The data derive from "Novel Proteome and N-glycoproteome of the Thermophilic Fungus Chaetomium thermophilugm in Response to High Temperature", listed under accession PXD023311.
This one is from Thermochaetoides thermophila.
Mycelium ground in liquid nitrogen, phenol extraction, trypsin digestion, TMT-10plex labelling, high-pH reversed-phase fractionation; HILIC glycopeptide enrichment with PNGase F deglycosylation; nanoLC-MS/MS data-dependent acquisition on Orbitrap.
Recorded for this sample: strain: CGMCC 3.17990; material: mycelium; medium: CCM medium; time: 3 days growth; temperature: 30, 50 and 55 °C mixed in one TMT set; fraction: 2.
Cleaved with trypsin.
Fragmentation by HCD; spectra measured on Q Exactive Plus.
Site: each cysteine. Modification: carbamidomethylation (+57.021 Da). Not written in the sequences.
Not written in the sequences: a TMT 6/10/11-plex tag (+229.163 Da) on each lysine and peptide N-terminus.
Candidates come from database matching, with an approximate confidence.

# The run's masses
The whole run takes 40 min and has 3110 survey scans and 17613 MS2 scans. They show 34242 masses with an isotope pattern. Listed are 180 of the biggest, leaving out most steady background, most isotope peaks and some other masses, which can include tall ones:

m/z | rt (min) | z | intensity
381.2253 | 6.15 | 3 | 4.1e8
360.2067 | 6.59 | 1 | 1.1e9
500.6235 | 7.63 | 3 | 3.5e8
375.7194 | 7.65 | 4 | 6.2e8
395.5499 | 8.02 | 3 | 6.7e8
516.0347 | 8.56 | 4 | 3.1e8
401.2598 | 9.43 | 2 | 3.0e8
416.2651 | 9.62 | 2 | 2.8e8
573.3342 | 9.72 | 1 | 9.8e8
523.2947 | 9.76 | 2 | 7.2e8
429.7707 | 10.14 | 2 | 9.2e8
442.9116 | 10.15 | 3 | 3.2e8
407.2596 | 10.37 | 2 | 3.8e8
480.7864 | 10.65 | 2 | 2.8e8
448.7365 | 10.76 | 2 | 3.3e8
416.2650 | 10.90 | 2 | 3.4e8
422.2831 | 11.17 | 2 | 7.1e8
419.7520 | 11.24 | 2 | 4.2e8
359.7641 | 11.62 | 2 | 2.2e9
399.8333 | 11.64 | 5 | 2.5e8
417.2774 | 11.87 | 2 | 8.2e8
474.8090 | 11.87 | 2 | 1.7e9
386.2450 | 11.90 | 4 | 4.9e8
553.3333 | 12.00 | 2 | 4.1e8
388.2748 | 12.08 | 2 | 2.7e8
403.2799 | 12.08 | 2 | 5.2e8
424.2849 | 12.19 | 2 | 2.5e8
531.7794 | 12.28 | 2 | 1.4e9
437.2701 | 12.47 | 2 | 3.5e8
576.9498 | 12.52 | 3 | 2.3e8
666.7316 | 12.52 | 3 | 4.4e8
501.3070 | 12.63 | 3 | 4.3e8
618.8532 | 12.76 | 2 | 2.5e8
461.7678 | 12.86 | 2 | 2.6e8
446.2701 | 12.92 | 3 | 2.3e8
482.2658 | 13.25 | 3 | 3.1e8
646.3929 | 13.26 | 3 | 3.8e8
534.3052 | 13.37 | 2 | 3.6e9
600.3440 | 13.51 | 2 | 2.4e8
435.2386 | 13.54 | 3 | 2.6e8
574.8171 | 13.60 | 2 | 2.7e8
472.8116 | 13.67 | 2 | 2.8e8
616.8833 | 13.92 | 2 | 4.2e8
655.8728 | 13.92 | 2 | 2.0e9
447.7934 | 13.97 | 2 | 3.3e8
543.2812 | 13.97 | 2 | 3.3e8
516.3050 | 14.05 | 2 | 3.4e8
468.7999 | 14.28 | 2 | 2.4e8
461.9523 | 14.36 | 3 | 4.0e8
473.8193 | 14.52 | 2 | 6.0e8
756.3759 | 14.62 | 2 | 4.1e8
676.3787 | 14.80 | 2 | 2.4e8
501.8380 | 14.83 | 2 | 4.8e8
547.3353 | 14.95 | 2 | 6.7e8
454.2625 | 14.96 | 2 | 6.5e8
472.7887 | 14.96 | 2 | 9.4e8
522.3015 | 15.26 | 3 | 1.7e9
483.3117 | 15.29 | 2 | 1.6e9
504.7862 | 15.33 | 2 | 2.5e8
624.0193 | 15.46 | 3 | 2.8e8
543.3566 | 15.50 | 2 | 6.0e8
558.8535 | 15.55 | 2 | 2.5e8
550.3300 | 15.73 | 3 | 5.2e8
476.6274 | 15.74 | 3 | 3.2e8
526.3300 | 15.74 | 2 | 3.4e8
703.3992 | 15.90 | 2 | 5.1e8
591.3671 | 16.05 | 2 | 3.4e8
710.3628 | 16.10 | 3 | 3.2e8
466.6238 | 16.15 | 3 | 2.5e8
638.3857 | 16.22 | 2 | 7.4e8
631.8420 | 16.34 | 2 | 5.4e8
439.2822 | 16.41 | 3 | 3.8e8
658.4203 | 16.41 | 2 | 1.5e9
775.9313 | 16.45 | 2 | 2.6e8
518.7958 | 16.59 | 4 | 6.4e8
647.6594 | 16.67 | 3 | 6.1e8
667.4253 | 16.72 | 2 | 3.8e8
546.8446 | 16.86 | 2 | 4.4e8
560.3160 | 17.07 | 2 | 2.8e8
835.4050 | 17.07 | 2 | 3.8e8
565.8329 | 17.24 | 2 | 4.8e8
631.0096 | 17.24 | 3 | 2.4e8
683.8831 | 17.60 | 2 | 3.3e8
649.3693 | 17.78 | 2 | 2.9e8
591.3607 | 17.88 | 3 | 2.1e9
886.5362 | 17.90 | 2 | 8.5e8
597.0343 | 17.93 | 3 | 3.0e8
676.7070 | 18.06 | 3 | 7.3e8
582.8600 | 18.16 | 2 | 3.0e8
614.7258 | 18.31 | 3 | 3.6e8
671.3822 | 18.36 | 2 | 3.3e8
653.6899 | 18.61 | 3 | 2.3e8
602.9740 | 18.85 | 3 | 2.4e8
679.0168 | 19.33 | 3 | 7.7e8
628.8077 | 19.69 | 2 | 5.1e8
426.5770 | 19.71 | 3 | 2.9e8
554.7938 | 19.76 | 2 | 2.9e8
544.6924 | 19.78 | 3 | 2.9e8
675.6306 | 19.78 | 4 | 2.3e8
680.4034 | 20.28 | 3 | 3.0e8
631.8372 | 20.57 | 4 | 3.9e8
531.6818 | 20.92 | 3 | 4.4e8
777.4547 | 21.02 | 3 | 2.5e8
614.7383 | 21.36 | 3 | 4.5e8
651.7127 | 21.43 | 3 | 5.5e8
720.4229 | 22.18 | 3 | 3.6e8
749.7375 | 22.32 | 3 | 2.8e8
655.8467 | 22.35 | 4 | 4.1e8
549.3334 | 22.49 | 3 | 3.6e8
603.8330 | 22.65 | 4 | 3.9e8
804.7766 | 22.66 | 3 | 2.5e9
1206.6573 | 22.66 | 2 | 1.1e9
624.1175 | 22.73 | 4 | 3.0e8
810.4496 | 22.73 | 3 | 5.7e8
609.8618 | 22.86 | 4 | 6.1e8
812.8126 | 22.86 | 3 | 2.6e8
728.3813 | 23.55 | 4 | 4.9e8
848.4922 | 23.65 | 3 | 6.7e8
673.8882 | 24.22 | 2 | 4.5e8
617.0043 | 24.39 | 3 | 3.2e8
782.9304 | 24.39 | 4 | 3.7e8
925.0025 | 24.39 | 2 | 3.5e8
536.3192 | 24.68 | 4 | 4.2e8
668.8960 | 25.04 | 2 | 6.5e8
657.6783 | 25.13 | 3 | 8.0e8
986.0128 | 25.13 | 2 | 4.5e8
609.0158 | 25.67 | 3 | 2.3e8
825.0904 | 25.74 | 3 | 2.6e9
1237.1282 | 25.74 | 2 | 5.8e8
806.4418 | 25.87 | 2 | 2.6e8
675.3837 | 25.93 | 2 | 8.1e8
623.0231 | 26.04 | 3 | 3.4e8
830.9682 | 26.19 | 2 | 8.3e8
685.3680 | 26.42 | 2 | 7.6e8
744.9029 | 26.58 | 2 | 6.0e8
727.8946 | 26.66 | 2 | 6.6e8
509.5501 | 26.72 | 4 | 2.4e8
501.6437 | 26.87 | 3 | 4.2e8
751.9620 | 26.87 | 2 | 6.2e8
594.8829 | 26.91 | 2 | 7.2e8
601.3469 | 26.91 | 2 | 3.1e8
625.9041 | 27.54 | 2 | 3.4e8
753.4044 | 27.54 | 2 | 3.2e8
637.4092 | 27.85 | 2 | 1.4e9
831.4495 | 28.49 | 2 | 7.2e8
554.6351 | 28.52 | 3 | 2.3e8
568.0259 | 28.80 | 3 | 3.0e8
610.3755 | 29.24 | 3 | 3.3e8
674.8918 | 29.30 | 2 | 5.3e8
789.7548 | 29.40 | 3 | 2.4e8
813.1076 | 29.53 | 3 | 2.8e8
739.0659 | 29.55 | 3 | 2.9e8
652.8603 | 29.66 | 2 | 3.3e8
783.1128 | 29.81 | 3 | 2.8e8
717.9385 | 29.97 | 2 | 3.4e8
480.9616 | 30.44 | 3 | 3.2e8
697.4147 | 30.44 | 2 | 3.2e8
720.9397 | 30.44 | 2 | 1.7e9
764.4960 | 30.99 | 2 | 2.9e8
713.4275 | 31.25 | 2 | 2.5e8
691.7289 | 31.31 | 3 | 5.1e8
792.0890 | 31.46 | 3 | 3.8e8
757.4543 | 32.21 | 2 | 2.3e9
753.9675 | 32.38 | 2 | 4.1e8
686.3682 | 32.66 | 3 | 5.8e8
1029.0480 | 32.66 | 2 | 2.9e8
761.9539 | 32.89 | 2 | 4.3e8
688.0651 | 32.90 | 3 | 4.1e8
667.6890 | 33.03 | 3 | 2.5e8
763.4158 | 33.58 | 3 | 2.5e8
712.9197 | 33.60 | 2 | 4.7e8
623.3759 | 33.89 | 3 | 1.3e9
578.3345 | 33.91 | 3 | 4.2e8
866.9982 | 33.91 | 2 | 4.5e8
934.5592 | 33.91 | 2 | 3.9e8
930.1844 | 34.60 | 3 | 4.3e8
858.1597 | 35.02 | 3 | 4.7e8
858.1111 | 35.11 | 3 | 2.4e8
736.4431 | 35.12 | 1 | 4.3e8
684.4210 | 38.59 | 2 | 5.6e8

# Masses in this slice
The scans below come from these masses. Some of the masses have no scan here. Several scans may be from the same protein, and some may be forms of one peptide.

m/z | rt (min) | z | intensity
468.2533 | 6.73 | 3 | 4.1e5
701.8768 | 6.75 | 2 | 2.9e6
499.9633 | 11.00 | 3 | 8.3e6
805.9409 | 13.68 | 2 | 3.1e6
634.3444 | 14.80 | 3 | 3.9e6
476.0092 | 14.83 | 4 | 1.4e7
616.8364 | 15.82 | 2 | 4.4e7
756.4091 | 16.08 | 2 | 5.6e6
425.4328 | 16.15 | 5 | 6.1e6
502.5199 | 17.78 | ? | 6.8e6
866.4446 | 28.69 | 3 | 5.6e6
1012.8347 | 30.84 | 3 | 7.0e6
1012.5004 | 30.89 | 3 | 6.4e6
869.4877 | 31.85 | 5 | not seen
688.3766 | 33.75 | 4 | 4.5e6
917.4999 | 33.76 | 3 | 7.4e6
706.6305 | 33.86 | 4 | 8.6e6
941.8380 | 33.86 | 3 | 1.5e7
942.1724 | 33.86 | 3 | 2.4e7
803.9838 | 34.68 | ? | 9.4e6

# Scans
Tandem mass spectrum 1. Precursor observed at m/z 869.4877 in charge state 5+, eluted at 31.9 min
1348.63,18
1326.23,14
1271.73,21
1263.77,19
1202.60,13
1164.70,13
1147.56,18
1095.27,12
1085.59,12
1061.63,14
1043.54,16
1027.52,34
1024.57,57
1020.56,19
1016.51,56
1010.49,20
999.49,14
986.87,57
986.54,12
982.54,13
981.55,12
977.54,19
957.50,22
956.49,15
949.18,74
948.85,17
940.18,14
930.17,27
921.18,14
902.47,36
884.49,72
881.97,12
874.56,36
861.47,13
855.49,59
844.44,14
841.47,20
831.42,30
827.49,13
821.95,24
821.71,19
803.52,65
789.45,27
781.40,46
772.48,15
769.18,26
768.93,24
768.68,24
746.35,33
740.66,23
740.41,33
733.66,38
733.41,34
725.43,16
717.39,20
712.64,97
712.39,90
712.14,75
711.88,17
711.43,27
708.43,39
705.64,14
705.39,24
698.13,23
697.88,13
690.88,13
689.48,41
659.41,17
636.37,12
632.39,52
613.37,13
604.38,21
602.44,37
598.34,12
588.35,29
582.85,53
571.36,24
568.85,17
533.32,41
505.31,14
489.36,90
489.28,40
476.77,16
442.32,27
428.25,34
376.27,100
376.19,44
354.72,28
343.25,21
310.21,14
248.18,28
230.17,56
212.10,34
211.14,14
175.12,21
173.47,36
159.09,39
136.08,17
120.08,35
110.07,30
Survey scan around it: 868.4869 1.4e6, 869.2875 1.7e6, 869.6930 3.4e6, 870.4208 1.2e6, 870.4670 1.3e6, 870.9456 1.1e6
Putative peptide: IVPPNKDEKEPWSWGAEHGILPNWANSLIK isolated at M+1
Assignment confidence: 98%
Source protein: Uncharacterized protein (CTHT_0011320, G0S0V0, Chaetomium thermophilum)
Peaks accounted for:
m/z 110.07: immonium H
m/z 159.09: immonium W
m/z 230.17: cleaved tag
m/z 343.25: b1
m/z 376.27: y1
m/z 428.25: int(NSLI)
m/z 442.32: b2
m/z 489.36: y2
m/z 602.44: y3
m/z 613.37: b10³⁺
m/z 636.37: y9²⁺
m/z 689.48: y4
m/z 712.39: y17³⁺
m/z 803.52: y5
m/z 841.47: b16³⁺
m/z 874.56: y6
m/z 884.49: b17³⁺
m/z 930.17: b18³⁺
m/z 949.18: b19³⁺
m/z 986.87: b20³⁺
m/z 1024.57: b21³⁺
m/z 1271.73: y9
m/z 1326.23: b17²⁺

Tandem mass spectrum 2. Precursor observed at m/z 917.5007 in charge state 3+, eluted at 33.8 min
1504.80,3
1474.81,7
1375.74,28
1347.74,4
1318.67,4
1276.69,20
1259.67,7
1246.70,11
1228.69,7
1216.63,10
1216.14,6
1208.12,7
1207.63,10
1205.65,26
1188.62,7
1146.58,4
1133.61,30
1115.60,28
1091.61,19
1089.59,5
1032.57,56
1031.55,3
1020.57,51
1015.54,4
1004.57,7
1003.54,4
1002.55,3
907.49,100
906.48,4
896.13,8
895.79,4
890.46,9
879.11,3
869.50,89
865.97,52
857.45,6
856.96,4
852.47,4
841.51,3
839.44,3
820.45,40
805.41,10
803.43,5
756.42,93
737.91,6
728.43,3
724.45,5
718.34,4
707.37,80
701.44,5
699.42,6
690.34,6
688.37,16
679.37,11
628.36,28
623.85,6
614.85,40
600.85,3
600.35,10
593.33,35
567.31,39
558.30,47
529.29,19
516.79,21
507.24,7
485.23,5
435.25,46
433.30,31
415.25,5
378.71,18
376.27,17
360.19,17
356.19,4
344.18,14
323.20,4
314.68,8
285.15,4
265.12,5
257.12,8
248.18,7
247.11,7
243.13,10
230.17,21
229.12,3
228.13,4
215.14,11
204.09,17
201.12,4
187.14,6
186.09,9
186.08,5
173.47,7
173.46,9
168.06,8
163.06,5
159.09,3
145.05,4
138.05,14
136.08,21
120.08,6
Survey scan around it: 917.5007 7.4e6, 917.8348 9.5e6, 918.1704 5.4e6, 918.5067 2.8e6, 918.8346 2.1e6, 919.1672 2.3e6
Putative peptide: NANVQLYTLEVANALSLNCGK
Assignment confidence: 99%
Source protein: Class E vacuolar protein-sorting machinery protein HSE1 (CTHT_0042300, G0SAH4, Chaetomium thermophilum)
Peaks accounted for:
m/z 136.08: immonium Y
m/z 186.09: int(AN)
m/z 187.14: int(TL-CO)
m/z 201.12: int(LS)
m/z 215.14: int(TL)
m/z 228.13: int(VQ)
m/z 229.12: int(EV)
m/z 230.17: cleaved tag
m/z 243.13: int(LE)
m/z 247.11: int(YT-H2O)
m/z 257.12: int(ANA)
m/z 265.12: int(YT)
m/z 285.15: int(ANV)
m/z 344.18: int(TLE)
m/z 356.19: int(VANA)
m/z 376.27: y1
m/z 415.25: b2
m/z 433.30: y2
m/z 507.24: int(YTLE)
m/z 529.29: b3
m/z 593.33: y3
m/z 628.36: b4
m/z 688.37: y11²⁺
m/z 690.34: y4-NH3
m/z 707.37: y4
m/z 728.43: a5
m/z 756.42: b5
m/z 803.43: y5-NH3
m/z 820.45: y5
m/z 841.51: a6
m/z 852.47: b6-NH3
m/z 869.50: b6
m/z 890.46: y6-NH3
m/z 907.49: y6
m/z 1002.55: y7-H2O
m/z 1003.54: y7-NH3
m/z 1004.57: a7
m/z 1015.54: b7-NH3
m/z 1020.57: y7
m/z 1032.57: b7
m/z 1091.61: y8
m/z 1115.60: b8-H2O
m/z 1133.61: b8
m/z 1188.62: y9-NH3
m/z 1205.65: y9
m/z 1228.69: b9-H2O
m/z 1246.70: b9
m/z 1259.67: y10-NH3
m/z 1276.69: y10
m/z 1347.74: a10
m/z 1375.74: b10
m/z 1474.81: b11
m/z 1504.80: y12

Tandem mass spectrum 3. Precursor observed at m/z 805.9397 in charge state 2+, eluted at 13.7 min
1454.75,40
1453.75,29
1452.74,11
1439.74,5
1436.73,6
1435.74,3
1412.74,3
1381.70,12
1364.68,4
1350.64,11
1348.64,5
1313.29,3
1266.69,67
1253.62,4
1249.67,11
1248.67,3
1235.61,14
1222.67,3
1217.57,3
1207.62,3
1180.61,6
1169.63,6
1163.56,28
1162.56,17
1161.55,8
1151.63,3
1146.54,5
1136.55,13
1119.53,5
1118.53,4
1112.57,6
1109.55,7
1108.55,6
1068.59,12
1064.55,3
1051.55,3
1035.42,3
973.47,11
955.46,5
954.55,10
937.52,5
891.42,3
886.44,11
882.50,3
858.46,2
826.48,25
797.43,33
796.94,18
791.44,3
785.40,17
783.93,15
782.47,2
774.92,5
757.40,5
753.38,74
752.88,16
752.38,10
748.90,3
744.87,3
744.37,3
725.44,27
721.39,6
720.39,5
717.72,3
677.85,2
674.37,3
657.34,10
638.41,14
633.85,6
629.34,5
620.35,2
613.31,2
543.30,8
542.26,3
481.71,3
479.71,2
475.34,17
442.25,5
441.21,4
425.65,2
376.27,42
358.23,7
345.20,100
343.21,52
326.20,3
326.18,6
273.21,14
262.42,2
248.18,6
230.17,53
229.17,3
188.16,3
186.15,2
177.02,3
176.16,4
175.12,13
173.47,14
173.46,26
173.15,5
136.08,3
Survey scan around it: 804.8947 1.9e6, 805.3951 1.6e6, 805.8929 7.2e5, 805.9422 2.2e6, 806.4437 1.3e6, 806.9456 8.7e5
Putative peptide: DPTNQTSYVK
Assignment confidence: 99%
Source protein: BPL/LPL catalytic domain-containing protein (CTHT_0044660, G0S959, Chaetomium thermophilum)
Peaks accounted for:
m/z 136.08: immonium Y
m/z 230.17: cleaved tag
m/z 345.20: b1
m/z 376.27: y1
m/z 441.21: int(PTNQ)
m/z 442.25: b2
m/z 475.34: y2
m/z 542.26: int(PTNQT)
m/z 543.30: b3
m/z 629.34: a4
m/z 633.85: y9²⁺
m/z 638.41: y3
m/z 657.34: b4
m/z 725.44: y4
m/z 757.40: a5
m/z 785.40: b5
m/z 796.94: p-H2O²⁺
m/z 797.43: p-NH3²⁺
m/z 826.48: y5
m/z 886.44: b6
m/z 937.52: y6-NH3
m/z 954.55: y6
m/z 955.46: b7-H2O
m/z 973.47: b7
m/z 1068.59: y7
m/z 1118.53: b8-H2O
m/z 1136.55: b8
m/z 1151.63: y8-H2O
m/z 1169.63: y8
m/z 1235.61: b9
m/z 1248.67: y9-H2O
m/z 1249.67: y9-NH3
m/z 1266.69: y9

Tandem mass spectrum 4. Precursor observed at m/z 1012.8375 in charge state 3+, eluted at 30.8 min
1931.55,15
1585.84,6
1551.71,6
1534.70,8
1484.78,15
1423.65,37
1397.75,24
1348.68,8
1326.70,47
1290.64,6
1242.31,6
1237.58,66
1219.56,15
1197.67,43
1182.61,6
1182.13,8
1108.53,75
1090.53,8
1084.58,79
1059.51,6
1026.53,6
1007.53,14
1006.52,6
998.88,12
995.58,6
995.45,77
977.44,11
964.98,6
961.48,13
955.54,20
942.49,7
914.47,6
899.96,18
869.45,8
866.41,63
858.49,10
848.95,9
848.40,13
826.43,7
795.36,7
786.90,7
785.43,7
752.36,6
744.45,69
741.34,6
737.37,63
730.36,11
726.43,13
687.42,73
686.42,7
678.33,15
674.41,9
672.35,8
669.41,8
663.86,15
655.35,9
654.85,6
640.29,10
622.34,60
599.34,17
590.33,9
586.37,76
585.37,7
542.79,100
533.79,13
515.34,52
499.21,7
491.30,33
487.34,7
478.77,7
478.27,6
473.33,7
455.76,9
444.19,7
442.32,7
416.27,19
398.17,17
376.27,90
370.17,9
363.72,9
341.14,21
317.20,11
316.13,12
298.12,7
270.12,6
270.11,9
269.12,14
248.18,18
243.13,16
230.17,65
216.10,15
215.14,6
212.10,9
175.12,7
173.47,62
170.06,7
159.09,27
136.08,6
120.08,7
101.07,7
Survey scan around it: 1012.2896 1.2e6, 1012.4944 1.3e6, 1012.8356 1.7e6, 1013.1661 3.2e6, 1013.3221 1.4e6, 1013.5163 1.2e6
Putative peptide: SVVATGPNELEASQWELEEDMDK isolated at M+1
Assignment confidence: 99%
Source protein: Peptidase M1 leukotriene A4 hydrolase/aminopeptidase C-terminal domain-containing protein (CTHT_0062520, G0SE57, Chaetomium thermophilum)
Peaks accounted for:
m/z 101.07: immonium Q
m/z 159.09: immonium W
m/z 212.10: int(PN)
m/z 215.14: int(EL-CO)
m/z 216.10: int(SQ)
m/z 230.17: cleaved tag
m/z 243.13: int(EL)
m/z 269.12: int(GPN)
m/z 298.12: int(WE-H2O)
m/z 316.13: int(WE)
m/z 317.20: b1
m/z 341.14: int(PNE)
m/z 370.17: int(TGPN)
m/z 376.27: y1
m/z 398.17: int(GPNE)
m/z 416.27: b2
m/z 444.19: int(QWE)
m/z 487.34: a3
m/z 491.30: y2
m/z 515.34: b3
m/z 586.37: b4
m/z 622.34: y3
m/z 669.41: b5-H2O
m/z 687.42: b5
m/z 726.43: b6-H2O
m/z 737.37: y4
m/z 744.45: b6
m/z 848.40: y5-H2O
m/z 866.41: y5
m/z 955.54: b8
m/z 977.44: y6-H2O
m/z 995.45: y6
m/z 1084.58: b9
m/z 1090.53: y7-H2O
m/z 1108.53: y7
m/z 1197.67: b10
m/z 1219.56: y8-H2O
m/z 1237.58: y8
m/z 1326.70: b11
m/z 1397.75: b12
m/z 1423.65: y9
m/z 1484.78: b13
m/z 1551.71: y10

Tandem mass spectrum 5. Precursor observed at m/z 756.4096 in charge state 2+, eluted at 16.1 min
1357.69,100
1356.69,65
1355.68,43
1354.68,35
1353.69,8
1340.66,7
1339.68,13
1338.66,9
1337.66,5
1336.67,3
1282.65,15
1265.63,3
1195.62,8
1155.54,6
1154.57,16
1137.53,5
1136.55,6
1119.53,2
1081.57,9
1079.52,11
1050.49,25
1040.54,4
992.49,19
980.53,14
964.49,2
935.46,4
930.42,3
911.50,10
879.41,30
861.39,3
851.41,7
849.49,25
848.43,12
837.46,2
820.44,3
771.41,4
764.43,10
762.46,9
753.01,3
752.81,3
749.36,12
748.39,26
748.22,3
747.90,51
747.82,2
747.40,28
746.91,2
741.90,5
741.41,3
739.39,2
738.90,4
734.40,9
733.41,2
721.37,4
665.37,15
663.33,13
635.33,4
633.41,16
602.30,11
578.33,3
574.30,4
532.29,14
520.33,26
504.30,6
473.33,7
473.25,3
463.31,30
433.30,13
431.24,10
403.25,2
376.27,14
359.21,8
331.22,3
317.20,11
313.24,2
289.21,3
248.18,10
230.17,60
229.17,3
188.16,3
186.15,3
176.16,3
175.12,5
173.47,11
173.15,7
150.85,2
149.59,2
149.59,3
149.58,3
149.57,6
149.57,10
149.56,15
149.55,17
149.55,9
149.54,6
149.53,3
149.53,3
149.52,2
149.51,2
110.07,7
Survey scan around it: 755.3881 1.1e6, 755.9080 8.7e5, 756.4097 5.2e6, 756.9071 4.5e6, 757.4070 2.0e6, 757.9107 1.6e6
Putative peptide: SNTMSEISGK
Assignment confidence: 99%
Source protein: non-specific serine/threonine protein kinase (CTHT_0073340, G0SHT9, Chaetomium thermophilum)
Peaks accounted for:
m/z 230.17: cleaved tag
m/z 289.21: a1
m/z 317.20: b1
m/z 376.27: y1
m/z 403.25: a2
m/z 431.24: b2
m/z 433.30: y2
m/z 504.30: a3
m/z 520.33: y3
m/z 532.29: b3
m/z 633.41: y4
m/z 635.33: a4
m/z 663.33: b4
m/z 747.40: p-H2O²⁺
m/z 747.90: p-NH3²⁺
m/z 762.46: y5
m/z 849.49: y6
m/z 851.41: a6
m/z 861.39: b6-H2O
m/z 879.41: b6
m/z 964.49: a7
m/z 980.53: y7
m/z 992.49: b7
m/z 1079.52: b8
m/z 1081.57: y8
m/z 1136.55: b9
m/z 1195.62: y9
Probable co-eluting peptide: ENEFVSDSK, 2+, precursor 756.90. Ions: y2 463.31, b2 473.25, y3 578.33, b3 602.30, y4 665.37, b4 749.36, y5 764.43, b5 848.43, y6 911.50, b6 935.46, y7 1040.54, b7 1050.49, b8 1137.53

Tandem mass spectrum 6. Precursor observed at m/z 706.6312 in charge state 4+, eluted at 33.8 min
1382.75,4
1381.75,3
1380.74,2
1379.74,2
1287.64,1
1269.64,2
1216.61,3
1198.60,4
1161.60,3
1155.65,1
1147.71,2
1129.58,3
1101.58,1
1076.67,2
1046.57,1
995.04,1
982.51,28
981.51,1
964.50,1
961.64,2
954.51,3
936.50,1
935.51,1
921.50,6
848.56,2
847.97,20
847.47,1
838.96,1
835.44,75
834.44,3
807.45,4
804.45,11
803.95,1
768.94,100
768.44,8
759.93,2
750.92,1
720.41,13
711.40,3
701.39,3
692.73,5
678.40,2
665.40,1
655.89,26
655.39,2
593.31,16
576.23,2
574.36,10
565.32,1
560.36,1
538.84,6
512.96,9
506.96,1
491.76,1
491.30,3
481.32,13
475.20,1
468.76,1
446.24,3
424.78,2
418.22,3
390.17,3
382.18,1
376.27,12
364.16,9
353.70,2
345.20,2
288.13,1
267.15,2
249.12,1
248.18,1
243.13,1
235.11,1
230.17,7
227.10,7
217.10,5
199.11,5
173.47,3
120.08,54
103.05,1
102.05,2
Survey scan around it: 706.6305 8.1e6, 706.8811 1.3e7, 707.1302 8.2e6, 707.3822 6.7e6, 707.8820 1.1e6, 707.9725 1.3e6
Putative peptide: DTFLEFFSAPEYADLKDK
Assignment confidence: 99%
Source protein: Peptidase M1 leukotriene A4 hydrolase/aminopeptidase C-terminal domain-containing protein (CTHT_0062520, G0SE57, Chaetomium thermophilum)
Peaks accounted for:
m/z 102.05: immonium E
m/z 120.08: immonium F
m/z 199.11: int(PE-CO)
m/z 217.10: int(FS-H2O)
m/z 227.10: int(PE)
m/z 230.17: cleaved tag
m/z 235.11: int(FS)
m/z 243.13: int(LE)
m/z 249.12: int(TF)
m/z 345.20: b1
m/z 364.16: int(FFS-H2O)
m/z 376.27: y1
m/z 382.18: int(FFS)
m/z 390.17: int(PEY)
m/z 424.78: y3²⁺
m/z 446.24: b2
m/z 481.32: y4²⁺
m/z 491.30: y2
m/z 512.96: y9³⁺
m/z 538.84: y5²⁺
m/z 565.32: a3
m/z 574.36: y6²⁺
m/z 576.23: int(PEYAD)
m/z 593.31: b3
m/z 655.89: y7²⁺
m/z 711.40: y8-H2O²⁺
m/z 720.41: y8²⁺
m/z 759.93: y9-H2O²⁺
m/z 768.94: y9²⁺
m/z 804.45: y10²⁺
m/z 807.45: a5
m/z 835.44: b5
m/z 838.96: y11-H2O²⁺
m/z 847.97: y11²⁺
m/z 848.56: y3
m/z 921.50: y12²⁺
m/z 954.51: a6
m/z 961.64: y4
m/z 964.50: b6-H2O
m/z 982.51: b6
m/z 995.04: y13²⁺
m/z 1076.67: y5
m/z 1101.58: a7
m/z 1129.58: b7
m/z 1147.71: y6
m/z 1198.60: b8-H2O
m/z 1216.61: b8
m/z 1269.64: b9-H2O
m/z 1287.64: b9

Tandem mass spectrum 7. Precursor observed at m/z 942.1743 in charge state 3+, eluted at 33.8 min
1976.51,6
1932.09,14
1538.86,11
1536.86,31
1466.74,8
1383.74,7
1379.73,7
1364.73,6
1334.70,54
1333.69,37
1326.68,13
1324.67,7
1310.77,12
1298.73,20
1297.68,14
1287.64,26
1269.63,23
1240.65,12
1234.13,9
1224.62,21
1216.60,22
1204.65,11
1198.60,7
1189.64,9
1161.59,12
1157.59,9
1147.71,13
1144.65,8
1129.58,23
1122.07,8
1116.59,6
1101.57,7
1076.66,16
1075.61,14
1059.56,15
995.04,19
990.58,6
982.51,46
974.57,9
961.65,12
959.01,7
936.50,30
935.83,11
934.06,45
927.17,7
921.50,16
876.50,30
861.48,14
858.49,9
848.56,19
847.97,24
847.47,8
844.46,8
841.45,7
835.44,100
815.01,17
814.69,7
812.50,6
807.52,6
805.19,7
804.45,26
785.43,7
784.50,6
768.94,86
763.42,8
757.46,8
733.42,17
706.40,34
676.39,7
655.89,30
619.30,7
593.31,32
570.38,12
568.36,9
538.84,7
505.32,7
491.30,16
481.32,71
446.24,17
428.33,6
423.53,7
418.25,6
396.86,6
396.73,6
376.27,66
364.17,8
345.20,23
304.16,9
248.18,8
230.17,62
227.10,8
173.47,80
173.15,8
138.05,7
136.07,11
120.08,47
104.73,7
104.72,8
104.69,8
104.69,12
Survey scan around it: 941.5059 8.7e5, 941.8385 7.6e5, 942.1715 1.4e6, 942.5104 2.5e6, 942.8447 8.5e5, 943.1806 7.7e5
Putative peptide: DTFLEFFSAPEYADLKDK isolated at M+1
Assignment confidence: 99%
Source protein: Peptidase M1 leukotriene A4 hydrolase/aminopeptidase C-terminal domain-containing protein (CTHT_0062520, G0SE57, Chaetomium thermophilum)
Peaks accounted for:
m/z 120.08: immonium F
m/z 136.07: immonium Y
m/z 227.10: int(PE)
m/z 230.17: cleaved tag
m/z 345.20: b1
m/z 376.27: y1
m/z 418.25: a2
m/z 446.24: b2
m/z 481.32: y4²⁺
m/z 491.30: y2
m/z 538.84: y5²⁺
m/z 593.31: b3
m/z 655.89: y7²⁺
m/z 706.40: b4
m/z 768.94: y9²⁺
m/z 804.45: y10²⁺
m/z 835.44: b5
m/z 847.97: y11²⁺
m/z 848.56: y3
m/z 921.50: y12²⁺
m/z 935.83: p-H2O³⁺
m/z 961.65: y4
m/z 982.51: b6
m/z 995.04: y13²⁺
m/z 1059.56: y14²⁺
m/z 1076.66: y5
m/z 1101.57: a7
m/z 1129.58: b7
m/z 1147.71: y6
m/z 1189.64: y16²⁺
m/z 1198.60: b8-H2O
m/z 1216.60: b8
m/z 1224.62: b17²⁺
m/z 1269.63: b9-H2O
m/z 1287.64: b9
m/z 1310.77: y7
m/z 1536.86: y9

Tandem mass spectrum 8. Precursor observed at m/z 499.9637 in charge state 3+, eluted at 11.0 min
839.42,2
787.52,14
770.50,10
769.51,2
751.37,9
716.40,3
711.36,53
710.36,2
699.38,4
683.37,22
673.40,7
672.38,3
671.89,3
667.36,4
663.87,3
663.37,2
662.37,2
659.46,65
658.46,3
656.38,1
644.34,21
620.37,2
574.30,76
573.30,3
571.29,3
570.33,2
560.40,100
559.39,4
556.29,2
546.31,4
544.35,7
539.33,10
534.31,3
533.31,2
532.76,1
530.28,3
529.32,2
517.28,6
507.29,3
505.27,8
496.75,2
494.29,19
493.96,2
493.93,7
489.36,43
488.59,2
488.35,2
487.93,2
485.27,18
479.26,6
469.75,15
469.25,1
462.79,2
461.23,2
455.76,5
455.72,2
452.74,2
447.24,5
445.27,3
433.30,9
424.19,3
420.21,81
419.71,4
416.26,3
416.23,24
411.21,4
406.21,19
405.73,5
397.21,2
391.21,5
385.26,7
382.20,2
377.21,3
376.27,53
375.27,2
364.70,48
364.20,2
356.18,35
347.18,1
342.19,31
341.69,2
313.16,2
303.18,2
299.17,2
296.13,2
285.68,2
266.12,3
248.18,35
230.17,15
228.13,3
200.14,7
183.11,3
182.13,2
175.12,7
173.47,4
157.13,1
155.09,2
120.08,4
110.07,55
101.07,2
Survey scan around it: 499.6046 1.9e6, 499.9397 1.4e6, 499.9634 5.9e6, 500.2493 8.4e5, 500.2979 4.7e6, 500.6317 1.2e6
Putative peptide: ADTGHQVAIK
Assignment confidence: 99%
Source protein: non-specific serine/threonine protein kinase (CTHT_0073340, G0SHT9, Chaetomium thermophilum)
Peaks accounted for:
m/z 101.07: immonium Q
m/z 110.07: immonium H
m/z 200.14: int(QV-CO)
m/z 228.13: int(QV)
m/z 230.17: cleaved tag
m/z 266.12: int(HQ)
m/z 296.13: int(TGH)
m/z 299.17: int(QVA)
m/z 347.18: b5-H2O²⁺
m/z 356.18: b5²⁺
m/z 376.27: y1
m/z 411.21: b6-H2O²⁺
m/z 416.23: b2
m/z 420.21: b6²⁺
m/z 424.19: int(TGHQ)
m/z 461.23: b7-NH3²⁺
m/z 462.79: y6²⁺
m/z 469.75: b7²⁺
m/z 489.36: y2
m/z 493.96: p-H2O³⁺
m/z 494.29: p-NH3³⁺
m/z 496.75: b8-NH3²⁺
m/z 505.27: b8²⁺
m/z 517.28: b3
m/z 533.31: y8-NH3²⁺
m/z 546.31: a4
m/z 556.29: b4-H2O
m/z 560.40: y3
m/z 574.30: b4
m/z 659.46: y4
m/z 683.37: a5
m/z 711.36: b5
m/z 770.50: y5-NH3
m/z 787.52: y5
m/z 839.42: b6

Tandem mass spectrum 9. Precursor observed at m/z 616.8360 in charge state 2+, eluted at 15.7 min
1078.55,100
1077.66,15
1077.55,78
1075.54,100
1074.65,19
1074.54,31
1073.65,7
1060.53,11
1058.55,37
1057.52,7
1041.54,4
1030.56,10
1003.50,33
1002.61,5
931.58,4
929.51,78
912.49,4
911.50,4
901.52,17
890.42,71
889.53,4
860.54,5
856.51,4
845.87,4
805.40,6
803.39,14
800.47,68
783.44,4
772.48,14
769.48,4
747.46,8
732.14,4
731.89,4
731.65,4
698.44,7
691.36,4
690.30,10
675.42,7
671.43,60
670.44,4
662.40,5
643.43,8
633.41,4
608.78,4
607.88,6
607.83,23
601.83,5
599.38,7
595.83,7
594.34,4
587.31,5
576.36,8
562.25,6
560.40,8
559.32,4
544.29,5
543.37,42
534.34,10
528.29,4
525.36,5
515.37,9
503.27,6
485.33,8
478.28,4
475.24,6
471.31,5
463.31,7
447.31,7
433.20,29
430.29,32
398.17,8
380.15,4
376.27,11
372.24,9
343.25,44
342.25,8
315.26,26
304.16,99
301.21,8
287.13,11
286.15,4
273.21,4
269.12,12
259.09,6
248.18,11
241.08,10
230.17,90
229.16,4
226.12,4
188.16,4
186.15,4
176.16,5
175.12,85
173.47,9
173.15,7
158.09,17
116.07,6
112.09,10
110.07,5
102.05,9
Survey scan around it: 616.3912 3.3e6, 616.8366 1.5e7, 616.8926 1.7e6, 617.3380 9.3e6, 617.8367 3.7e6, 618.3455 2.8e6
Putative peptide: LSLQEEER
Assignment confidence: 99%
Source protein: Class E vacuolar protein-sorting machinery protein HSE1 (CTHT_0042300, G0SAH4, Chaetomium thermophilum)
Peaks accounted for:
m/z 102.05: immonium E
m/z 112.09: immonium R-NH3
m/z 158.09: y1-NH3
m/z 175.12: y1
m/z 230.17: cleaved tag
m/z 241.08: int(EE-H2O)
m/z 259.09: int(EE)
m/z 286.15: y2-H2O
m/z 287.13: y2-NH3
m/z 304.16: y2
m/z 315.26: a1
m/z 343.25: b1
m/z 430.29: b2
m/z 433.20: y3
m/z 515.37: a3
m/z 525.36: b3-H2O
m/z 543.37: b3
m/z 562.25: y4
m/z 607.83: p-H2O²⁺
m/z 643.43: a4
m/z 671.43: b4
m/z 690.30: y5
m/z 772.48: a5
m/z 783.44: b5-NH3
m/z 800.47: b5
m/z 803.39: y6
m/z 890.42: y7
m/z 901.52: a6
m/z 911.50: b6-H2O
m/z 912.49: b6-NH3
m/z 929.51: b6
m/z 1030.56: a7
m/z 1058.55: b7
Probable co-eluting peptide: AALNVASK, 2+, precursor 616.39. Ions: b2 372.24, y1 376.27, y2 463.31, b3 485.33, y3 534.34, y4 633.41, b5 698.44, y5 747.46, b6 769.48, b7 856.51, y6 860.54

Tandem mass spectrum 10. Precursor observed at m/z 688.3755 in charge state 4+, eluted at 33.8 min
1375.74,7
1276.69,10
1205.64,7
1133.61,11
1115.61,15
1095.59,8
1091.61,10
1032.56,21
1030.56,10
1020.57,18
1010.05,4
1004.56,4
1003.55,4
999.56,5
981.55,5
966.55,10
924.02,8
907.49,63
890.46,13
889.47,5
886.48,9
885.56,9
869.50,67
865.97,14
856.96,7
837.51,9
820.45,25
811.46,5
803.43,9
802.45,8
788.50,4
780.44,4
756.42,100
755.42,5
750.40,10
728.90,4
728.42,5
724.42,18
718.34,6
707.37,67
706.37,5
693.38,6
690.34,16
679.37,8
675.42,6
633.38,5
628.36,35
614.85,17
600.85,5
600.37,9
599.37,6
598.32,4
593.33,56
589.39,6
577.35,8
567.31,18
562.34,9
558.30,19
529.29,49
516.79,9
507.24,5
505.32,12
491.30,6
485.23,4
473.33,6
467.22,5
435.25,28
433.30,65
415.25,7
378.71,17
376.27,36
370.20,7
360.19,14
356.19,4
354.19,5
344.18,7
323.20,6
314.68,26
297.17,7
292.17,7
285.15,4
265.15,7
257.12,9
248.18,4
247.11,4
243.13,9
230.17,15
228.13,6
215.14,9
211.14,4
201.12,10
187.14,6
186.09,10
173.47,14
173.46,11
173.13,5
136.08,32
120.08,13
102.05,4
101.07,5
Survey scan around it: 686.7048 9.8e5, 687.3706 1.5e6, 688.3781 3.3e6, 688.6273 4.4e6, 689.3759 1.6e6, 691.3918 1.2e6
Same neutral mass as scan 2, in a different charge state and at about the same time. The peaks in common include scan 2's y3, y4, y5, y6, y7, y8, y9 and y10.
Putative peptide: NANVQLYTLEVANALSLNCGK
Assignment confidence: 99%
Source protein: Class E vacuolar protein-sorting machinery protein HSE1 (CTHT_0042300, G0SAH4, Chaetomium thermophilum)
Peaks accounted for:
m/z 101.07: immonium Q
m/z 102.05: immonium E
m/z 136.08: immonium Y
m/z 173.13: int(LS-CO)
m/z 186.09: int(AN)
m/z 187.14: int(TL-CO)
m/z 201.12: int(LS)
m/z 215.14: int(TL)
m/z 228.13: int(VQ)
m/z 230.17: cleaved tag
m/z 243.13: int(LE)
m/z 257.12: int(ANA)
m/z 285.15: int(ANV)
m/z 297.17: y3²⁺
m/z 344.18: int(TLE)
m/z 354.19: y4²⁺
m/z 356.19: int(VANA)
m/z 376.27: y1
m/z 415.25: b2
m/z 433.30: y2
m/z 507.24: int(YTLE)
m/z 529.29: b3
m/z 593.33: y3
m/z 600.37: a4
m/z 628.36: b4
m/z 690.34: y4-NH3
m/z 707.37: y4
m/z 728.42: a5
m/z 756.42: b5
m/z 803.43: y5-NH3
m/z 820.45: y5
m/z 869.50: b6
m/z 889.47: y6-H2O
m/z 890.46: y6-NH3
m/z 907.49: y6
m/z 1003.55: y7-NH3
m/z 1020.57: y7
m/z 1032.56: b7
m/z 1091.61: y8
m/z 1115.61: b8-H2O
m/z 1133.61: b8
m/z 1205.64: y9
m/z 1276.69: y10
m/z 1375.74: b10

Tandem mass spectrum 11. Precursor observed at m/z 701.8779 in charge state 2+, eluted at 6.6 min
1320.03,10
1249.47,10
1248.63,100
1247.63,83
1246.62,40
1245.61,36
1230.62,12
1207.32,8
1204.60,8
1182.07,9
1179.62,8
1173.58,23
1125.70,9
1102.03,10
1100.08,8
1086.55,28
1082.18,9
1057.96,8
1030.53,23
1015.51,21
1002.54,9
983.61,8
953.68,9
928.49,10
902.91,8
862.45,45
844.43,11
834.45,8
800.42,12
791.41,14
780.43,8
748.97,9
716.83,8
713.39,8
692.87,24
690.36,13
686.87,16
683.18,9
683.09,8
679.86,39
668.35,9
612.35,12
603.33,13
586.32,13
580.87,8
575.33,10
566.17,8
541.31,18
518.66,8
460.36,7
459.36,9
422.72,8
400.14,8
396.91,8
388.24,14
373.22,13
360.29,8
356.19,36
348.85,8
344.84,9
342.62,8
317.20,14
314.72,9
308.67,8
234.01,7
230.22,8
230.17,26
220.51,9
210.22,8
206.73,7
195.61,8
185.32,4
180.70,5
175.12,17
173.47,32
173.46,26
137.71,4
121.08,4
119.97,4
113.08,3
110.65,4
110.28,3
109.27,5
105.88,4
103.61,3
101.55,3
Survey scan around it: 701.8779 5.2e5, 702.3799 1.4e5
Putative peptide: SASQSTAPAPTR
Assignment confidence: 99%
Source protein: non-specific serine/threonine protein kinase (CTHT_0073340, G0SHT9, Chaetomium thermophilum)
Peaks accounted for:
m/z 175.12: y1
m/z 230.17: cleaved tag
m/z 317.20: b1
m/z 356.19: y3-NH3
m/z 373.22: y3
m/z 388.24: b2
m/z 541.31: y5
m/z 575.33: a4
m/z 603.33: b4
m/z 612.35: y6
m/z 690.36: b5
m/z 692.87: p-H2O²⁺
m/z 713.39: y7
m/z 791.41: b6
m/z 800.42: y8
m/z 834.45: a7
m/z 844.43: b7-H2O
m/z 862.45: b7
m/z 928.49: y9
m/z 1002.54: a9
m/z 1015.51: y10
m/z 1030.53: b9
m/z 1086.55: y11

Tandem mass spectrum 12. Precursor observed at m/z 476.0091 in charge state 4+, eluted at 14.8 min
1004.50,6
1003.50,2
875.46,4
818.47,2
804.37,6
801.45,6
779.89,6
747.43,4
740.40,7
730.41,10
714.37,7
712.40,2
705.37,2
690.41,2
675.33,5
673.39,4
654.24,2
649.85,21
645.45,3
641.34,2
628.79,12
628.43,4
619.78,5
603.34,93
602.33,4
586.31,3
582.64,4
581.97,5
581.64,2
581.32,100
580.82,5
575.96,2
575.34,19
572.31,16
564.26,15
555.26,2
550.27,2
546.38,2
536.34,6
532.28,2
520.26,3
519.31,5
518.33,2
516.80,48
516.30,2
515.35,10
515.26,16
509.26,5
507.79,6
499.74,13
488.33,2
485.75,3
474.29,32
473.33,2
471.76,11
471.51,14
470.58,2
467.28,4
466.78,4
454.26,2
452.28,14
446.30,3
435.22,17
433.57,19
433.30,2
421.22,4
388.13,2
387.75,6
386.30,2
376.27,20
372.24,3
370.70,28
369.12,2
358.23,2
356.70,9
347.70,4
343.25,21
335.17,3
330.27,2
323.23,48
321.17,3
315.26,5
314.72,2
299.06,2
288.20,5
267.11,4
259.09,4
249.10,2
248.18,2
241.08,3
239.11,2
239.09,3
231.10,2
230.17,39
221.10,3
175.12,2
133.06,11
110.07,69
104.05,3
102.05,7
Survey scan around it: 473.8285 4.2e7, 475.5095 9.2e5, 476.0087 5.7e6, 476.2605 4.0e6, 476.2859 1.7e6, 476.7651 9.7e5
Putative peptide: LMEHEEEEIRK
Assignment confidence: 99%
Source protein: Putative nucleotide exchange factor (CTHT_0062080, G0SE16, Chaetomium thermophilum)
Peaks accounted for:
m/z 102.05: immonium E
m/z 104.05: immonium M
m/z 110.07: immonium H
m/z 230.17: cleaved tag
m/z 231.10: int(EE-CO)
m/z 239.11: int(EH-CO)
m/z 241.08: int(EE-H2O)
m/z 249.10: int(EH-H2O)
m/z 259.09: int(EE)
m/z 267.11: int(EH)
m/z 314.72: y3-NH3²⁺
m/z 315.26: a1
m/z 323.23: y3²⁺
m/z 343.25: b1
m/z 370.70: b4²⁺
m/z 376.27: y1
m/z 387.75: y4²⁺
m/z 388.13: int(EEE)
m/z 433.57: y8³⁺
m/z 435.22: b5²⁺
m/z 446.30: a2
m/z 452.28: y5²⁺
m/z 471.51: p-H2O⁴⁺
m/z 471.76: p-NH3⁴⁺
m/z 474.29: b2
m/z 499.74: b6²⁺
m/z 507.79: y6-H2O²⁺
m/z 509.26: b10³⁺
m/z 515.35: y2-NH3
m/z 516.80: y6²⁺
m/z 520.26: y10³⁺
m/z 555.26: b7-H2O²⁺
m/z 564.26: b7²⁺
m/z 572.31: y7-H2O²⁺
m/z 575.34: a3
m/z 581.32: y7²⁺
m/z 603.34: b3
m/z 619.78: b8-H2O²⁺
m/z 628.43: y3-NH3
m/z 628.79: b8²⁺
m/z 641.34: y8-NH3²⁺
m/z 649.85: y8²⁺
m/z 705.37: y9-H2O²⁺
m/z 712.40: a4
m/z 714.37: y9²⁺
m/z 740.40: b4
m/z 779.89: y10²⁺

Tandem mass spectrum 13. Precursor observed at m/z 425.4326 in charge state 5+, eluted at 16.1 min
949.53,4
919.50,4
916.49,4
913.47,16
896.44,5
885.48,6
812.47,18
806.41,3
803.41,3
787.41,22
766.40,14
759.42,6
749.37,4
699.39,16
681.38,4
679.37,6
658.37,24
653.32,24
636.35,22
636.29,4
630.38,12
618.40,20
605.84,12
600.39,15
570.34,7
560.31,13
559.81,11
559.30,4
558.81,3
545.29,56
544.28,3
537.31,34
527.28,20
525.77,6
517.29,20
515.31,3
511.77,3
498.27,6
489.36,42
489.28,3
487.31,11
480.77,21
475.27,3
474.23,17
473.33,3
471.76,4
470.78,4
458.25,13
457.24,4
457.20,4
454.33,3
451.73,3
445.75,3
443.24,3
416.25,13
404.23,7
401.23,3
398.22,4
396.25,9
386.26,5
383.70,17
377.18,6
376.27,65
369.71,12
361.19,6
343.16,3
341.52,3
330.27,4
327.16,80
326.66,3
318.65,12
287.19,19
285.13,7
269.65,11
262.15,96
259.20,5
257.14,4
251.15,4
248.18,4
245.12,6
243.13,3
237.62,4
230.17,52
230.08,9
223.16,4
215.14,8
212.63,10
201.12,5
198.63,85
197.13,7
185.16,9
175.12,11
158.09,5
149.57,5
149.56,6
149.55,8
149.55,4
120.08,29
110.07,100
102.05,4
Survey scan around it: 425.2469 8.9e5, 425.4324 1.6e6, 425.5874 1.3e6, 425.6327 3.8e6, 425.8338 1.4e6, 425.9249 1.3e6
Putative peptide: GHNDLFHLEKPDSR
Assignment confidence: 99%
Source protein: BPL/LPL catalytic domain-containing protein (CTHT_0044660, G0S959, Chaetomium thermophilum)
Peaks accounted for:
m/z 102.05: immonium E
m/z 110.07: immonium H
m/z 120.08: immonium F
m/z 158.09: y1-NH3
m/z 175.12: y1
m/z 212.63: b2²⁺
m/z 215.14: int(LE-CO)
m/z 223.16: int(HL-CO)
m/z 230.08: int(ND)
m/z 230.17: cleaved tag
m/z 237.62: y4²⁺
m/z 243.13: int(LE)
m/z 245.12: y2-NH3
m/z 251.15: int(HL)
m/z 257.14: int(FH-CO)
m/z 259.20: a1
m/z 262.15: y2
m/z 269.65: b3²⁺
m/z 285.13: int(FH)
m/z 287.19: b1
m/z 318.65: b4-NH3²⁺
m/z 327.16: b4²⁺
m/z 343.16: int(NDL)
m/z 377.18: y3
m/z 383.70: b5²⁺
m/z 396.25: a2
m/z 398.22: int(LFH)
m/z 404.23: y8³⁺
m/z 416.25: y5²⁺
m/z 457.20: y4-NH3
m/z 457.24: b6²⁺
m/z 471.76: y6-H2O²⁺
m/z 474.23: y4
m/z 480.77: y6²⁺
m/z 487.31: int(EK)
m/z 525.77: b7²⁺
m/z 537.31: y7²⁺
m/z 570.34: int(KPD)
m/z 600.39: int(LEK)
m/z 605.84: y8²⁺
m/z 636.29: b4-NH3
m/z 653.32: b4
m/z 679.37: y9²⁺
m/z 699.39: int(EKPD)
m/z 766.40: b5
m/z 885.48: a6
m/z 896.44: b6-NH3
m/z 913.47: b6

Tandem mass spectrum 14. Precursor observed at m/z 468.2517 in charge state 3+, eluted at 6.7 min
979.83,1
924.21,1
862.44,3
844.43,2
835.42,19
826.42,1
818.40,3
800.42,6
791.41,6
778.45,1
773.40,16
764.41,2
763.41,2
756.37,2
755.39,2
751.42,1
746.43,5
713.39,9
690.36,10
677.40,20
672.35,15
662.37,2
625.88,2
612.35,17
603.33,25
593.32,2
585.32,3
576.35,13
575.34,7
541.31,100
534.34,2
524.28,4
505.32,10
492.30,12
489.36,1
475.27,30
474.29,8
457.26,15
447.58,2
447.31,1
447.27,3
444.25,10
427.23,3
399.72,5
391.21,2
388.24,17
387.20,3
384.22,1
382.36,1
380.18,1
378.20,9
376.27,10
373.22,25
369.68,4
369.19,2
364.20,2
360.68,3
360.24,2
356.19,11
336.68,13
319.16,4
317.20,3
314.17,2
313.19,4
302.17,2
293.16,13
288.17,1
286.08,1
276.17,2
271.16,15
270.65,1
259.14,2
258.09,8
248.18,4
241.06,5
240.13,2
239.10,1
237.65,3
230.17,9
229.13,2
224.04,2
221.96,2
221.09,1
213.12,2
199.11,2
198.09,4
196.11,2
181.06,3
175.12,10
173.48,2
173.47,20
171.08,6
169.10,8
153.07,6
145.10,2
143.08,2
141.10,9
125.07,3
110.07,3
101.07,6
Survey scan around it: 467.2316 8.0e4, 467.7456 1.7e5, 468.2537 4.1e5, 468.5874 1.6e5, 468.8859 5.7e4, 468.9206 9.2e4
The same neutral mass as scan 11, at another charge and at about the same time. Shared peaks include that scan's b6, b7, y1, y3, y5, y6, y7 and y8.
Putative peptide: SASQSTAPAPTR
Assignment confidence: 99%
Source protein: non-specific serine/threonine protein kinase (CTHT_0073340, G0SHT9, Chaetomium thermophilum)
Peaks accounted for:
m/z 101.07: immonium Q
m/z 141.10: int(AP-CO)
m/z 169.10: int(AP)
m/z 175.12: y1
m/z 199.11: int(PT)
m/z 230.17: cleaved tag
m/z 240.13: int(APA)
m/z 259.14: y2-NH3
m/z 271.16: y5²⁺
m/z 276.17: y2
m/z 317.20: b1
m/z 356.19: y3-NH3
m/z 360.24: a2
m/z 373.22: y3
m/z 388.24: b2
m/z 427.23: y4-NH3
m/z 444.25: y4
m/z 447.27: a3
m/z 457.26: b3-H2O
m/z 475.27: b3
m/z 524.28: y5-NH3
m/z 541.31: y5
m/z 575.34: a4
m/z 585.32: b4-H2O
m/z 603.33: b4
m/z 612.35: y6
m/z 662.37: a5
m/z 672.35: b5-H2O
m/z 690.36: b5
m/z 713.39: y7
m/z 763.41: a6
m/z 773.40: b6-H2O
m/z 791.41: b6
m/z 800.42: y8
m/z 844.43: b7-H2O
m/z 862.44: b7

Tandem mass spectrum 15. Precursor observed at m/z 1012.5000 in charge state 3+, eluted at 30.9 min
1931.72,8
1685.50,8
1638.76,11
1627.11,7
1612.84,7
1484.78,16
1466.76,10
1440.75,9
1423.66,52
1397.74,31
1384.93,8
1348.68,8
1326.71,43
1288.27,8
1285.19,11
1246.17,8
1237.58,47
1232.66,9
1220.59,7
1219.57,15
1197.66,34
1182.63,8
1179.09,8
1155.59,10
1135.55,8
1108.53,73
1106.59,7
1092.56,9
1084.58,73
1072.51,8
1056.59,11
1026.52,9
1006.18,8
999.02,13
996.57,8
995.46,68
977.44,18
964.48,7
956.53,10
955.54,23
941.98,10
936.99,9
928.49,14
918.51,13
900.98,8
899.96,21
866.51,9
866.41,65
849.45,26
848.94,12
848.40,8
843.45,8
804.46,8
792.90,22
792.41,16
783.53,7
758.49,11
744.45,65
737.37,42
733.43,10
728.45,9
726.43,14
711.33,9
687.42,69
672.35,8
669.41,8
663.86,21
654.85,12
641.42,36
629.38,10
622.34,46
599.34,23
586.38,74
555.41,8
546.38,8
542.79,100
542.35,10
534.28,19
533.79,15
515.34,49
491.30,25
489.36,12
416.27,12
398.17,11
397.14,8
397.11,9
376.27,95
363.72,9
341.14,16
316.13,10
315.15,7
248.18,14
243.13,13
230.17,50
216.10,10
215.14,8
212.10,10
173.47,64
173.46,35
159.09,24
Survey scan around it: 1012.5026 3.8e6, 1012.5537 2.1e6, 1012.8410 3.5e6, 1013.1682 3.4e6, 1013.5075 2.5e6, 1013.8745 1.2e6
Putative peptide: SVVATGPNELEASQWELEEDMDK
Assignment confidence: 99%
Source protein: Peptidase M1 leukotriene A4 hydrolase/aminopeptidase C-terminal domain-containing protein (CTHT_0062520, G0SE57, Chaetomium thermophilum)
Peaks accounted for:
m/z 159.09: immonium W
m/z 212.10: int(PN)
m/z 215.14: int(EL-CO)
m/z 216.10: int(SQ)
m/z 230.17: cleaved tag
m/z 243.13: int(EL)
m/z 315.15: int(QW)
m/z 316.13: int(WE)
m/z 341.14: int(PNE)
m/z 376.27: y1
m/z 398.17: int(GPNE)
m/z 416.27: b2
m/z 491.30: y2
m/z 515.34: b3
m/z 586.38: b4
m/z 622.34: y3
m/z 669.41: b5-H2O
m/z 687.42: b5
m/z 726.43: b6-H2O
m/z 737.37: y4
m/z 744.45: b6
m/z 848.40: y5-H2O
m/z 866.41: y5
m/z 955.54: b8
m/z 977.44: y6-H2O
m/z 995.46: y6
m/z 1056.59: a9
m/z 1084.58: b9
m/z 1108.53: y7
m/z 1197.66: b10
m/z 1219.57: y8-H2O
m/z 1237.58: y8
m/z 1326.71: b11
m/z 1397.74: b12
m/z 1423.66: y9
m/z 1466.76: b13-H2O
m/z 1484.78: b13
m/z 1612.84: b14
m/z 1638.76: y11

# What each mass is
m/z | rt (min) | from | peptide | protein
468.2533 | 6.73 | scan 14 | SASQSTAPAPTR | non-specific serine/threonine protein kinase (G0SHT9)
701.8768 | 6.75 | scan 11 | SASQSTAPAPTR | non-specific serine/threonine protein kinase (G0SHT9)
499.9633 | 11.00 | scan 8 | ADTGHQVAIK | non-specific serine/threonine protein kinase (G0SHT9)
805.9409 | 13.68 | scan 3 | DPTNQTSYVK | BPL/LPL catalytic domain-containing protein (G0S959)
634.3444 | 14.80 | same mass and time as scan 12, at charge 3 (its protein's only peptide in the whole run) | LMEHEEEEIRK | Putative nucleotide exchange factor (G0SE16) (rests on one peptide)
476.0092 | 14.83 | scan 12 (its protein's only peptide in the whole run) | LMEHEEEEIRK | Putative nucleotide exchange factor (G0SE16) (rests on one peptide)
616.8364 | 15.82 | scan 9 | LSLQEEER | Class E vacuolar protein-sorting machinery protein HSE1 (G0SAH4)
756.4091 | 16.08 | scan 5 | SNTMSEISGK | non-specific serine/threonine protein kinase (G0SHT9)
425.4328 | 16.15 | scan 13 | GHNDLFHLEKPDSR | BPL/LPL catalytic domain-containing protein (G0S959)
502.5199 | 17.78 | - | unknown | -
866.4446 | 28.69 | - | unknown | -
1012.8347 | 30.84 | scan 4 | SVVATGPNELEASQWELEEDMDK isolated at M+1 | Peptidase M1 leukotriene A4 hydrolase/aminopeptidase C-terminal domain-containing protein (G0SE57)
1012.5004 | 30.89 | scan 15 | SVVATGPNELEASQWELEEDMDK | Peptidase M1 leukotriene A4 hydrolase/aminopeptidase C-terminal domain-containing protein (G0SE57)
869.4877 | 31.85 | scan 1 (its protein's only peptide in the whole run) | IVPPNKDEKEPWSWGAEHGILPNWANSLIK isolated at M+1 | Uncharacterized protein (G0S0V0) (rests on one peptide)
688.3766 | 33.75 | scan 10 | NANVQLYTLEVANALSLNCGK | Class E vacuolar protein-sorting machinery protein HSE1 (G0SAH4)
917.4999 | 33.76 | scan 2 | NANVQLYTLEVANALSLNCGK | Class E vacuolar protein-sorting machinery protein HSE1 (G0SAH4)
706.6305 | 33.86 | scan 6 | DTFLEFFSAPEYADLKDK | Peptidase M1 leukotriene A4 hydrolase/aminopeptidase C-terminal domain-containing protein (G0SE57)
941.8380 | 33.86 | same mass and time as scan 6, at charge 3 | DTFLEFFSAPEYADLKDK | Peptidase M1 leukotriene A4 hydrolase/aminopeptidase C-terminal domain-containing protein (G0SE57)
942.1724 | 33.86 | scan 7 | DTFLEFFSAPEYADLKDK isolated at M+1 | Peptidase M1 leukotriene A4 hydrolase/aminopeptidase C-terminal domain-containing protein (G0SE57)
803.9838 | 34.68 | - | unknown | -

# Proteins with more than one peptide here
- Scans 2, 9 and 10: 2 peptides of Class E vacuolar protein-sorting machinery protein HSE1 (CTHT_0042300, G0SAH4, Chaetomium thermophilum). These scans cover residues 59-79 and 174-181 of its 696 residues.
- Scans 3 and 13: 2 peptides of BPL/LPL catalytic domain-containing protein (CTHT_0044660, G0S959, Chaetomium thermophilum). These scans cover residues 317-330 and 527-536 of its 693 residues.
- Scans 4, 6, 7 and 15: 2 peptides of Peptidase M1 leukotriene A4 hydrolase/aminopeptidase C-terminal domain-containing protein (CTHT_0062520, G0SE57, Chaetomium thermophilum). These scans cover residues 216-238 and 425-442 of its 612 residues.
- Scans 5, 8, 11 and 14: 3 peptides of non-specific serine/threonine protein kinase (CTHT_0073340, G0SHT9, Chaetomium thermophilum). These scans cover residues 214-223, 585-596 and 769-778 of its 1063 residues.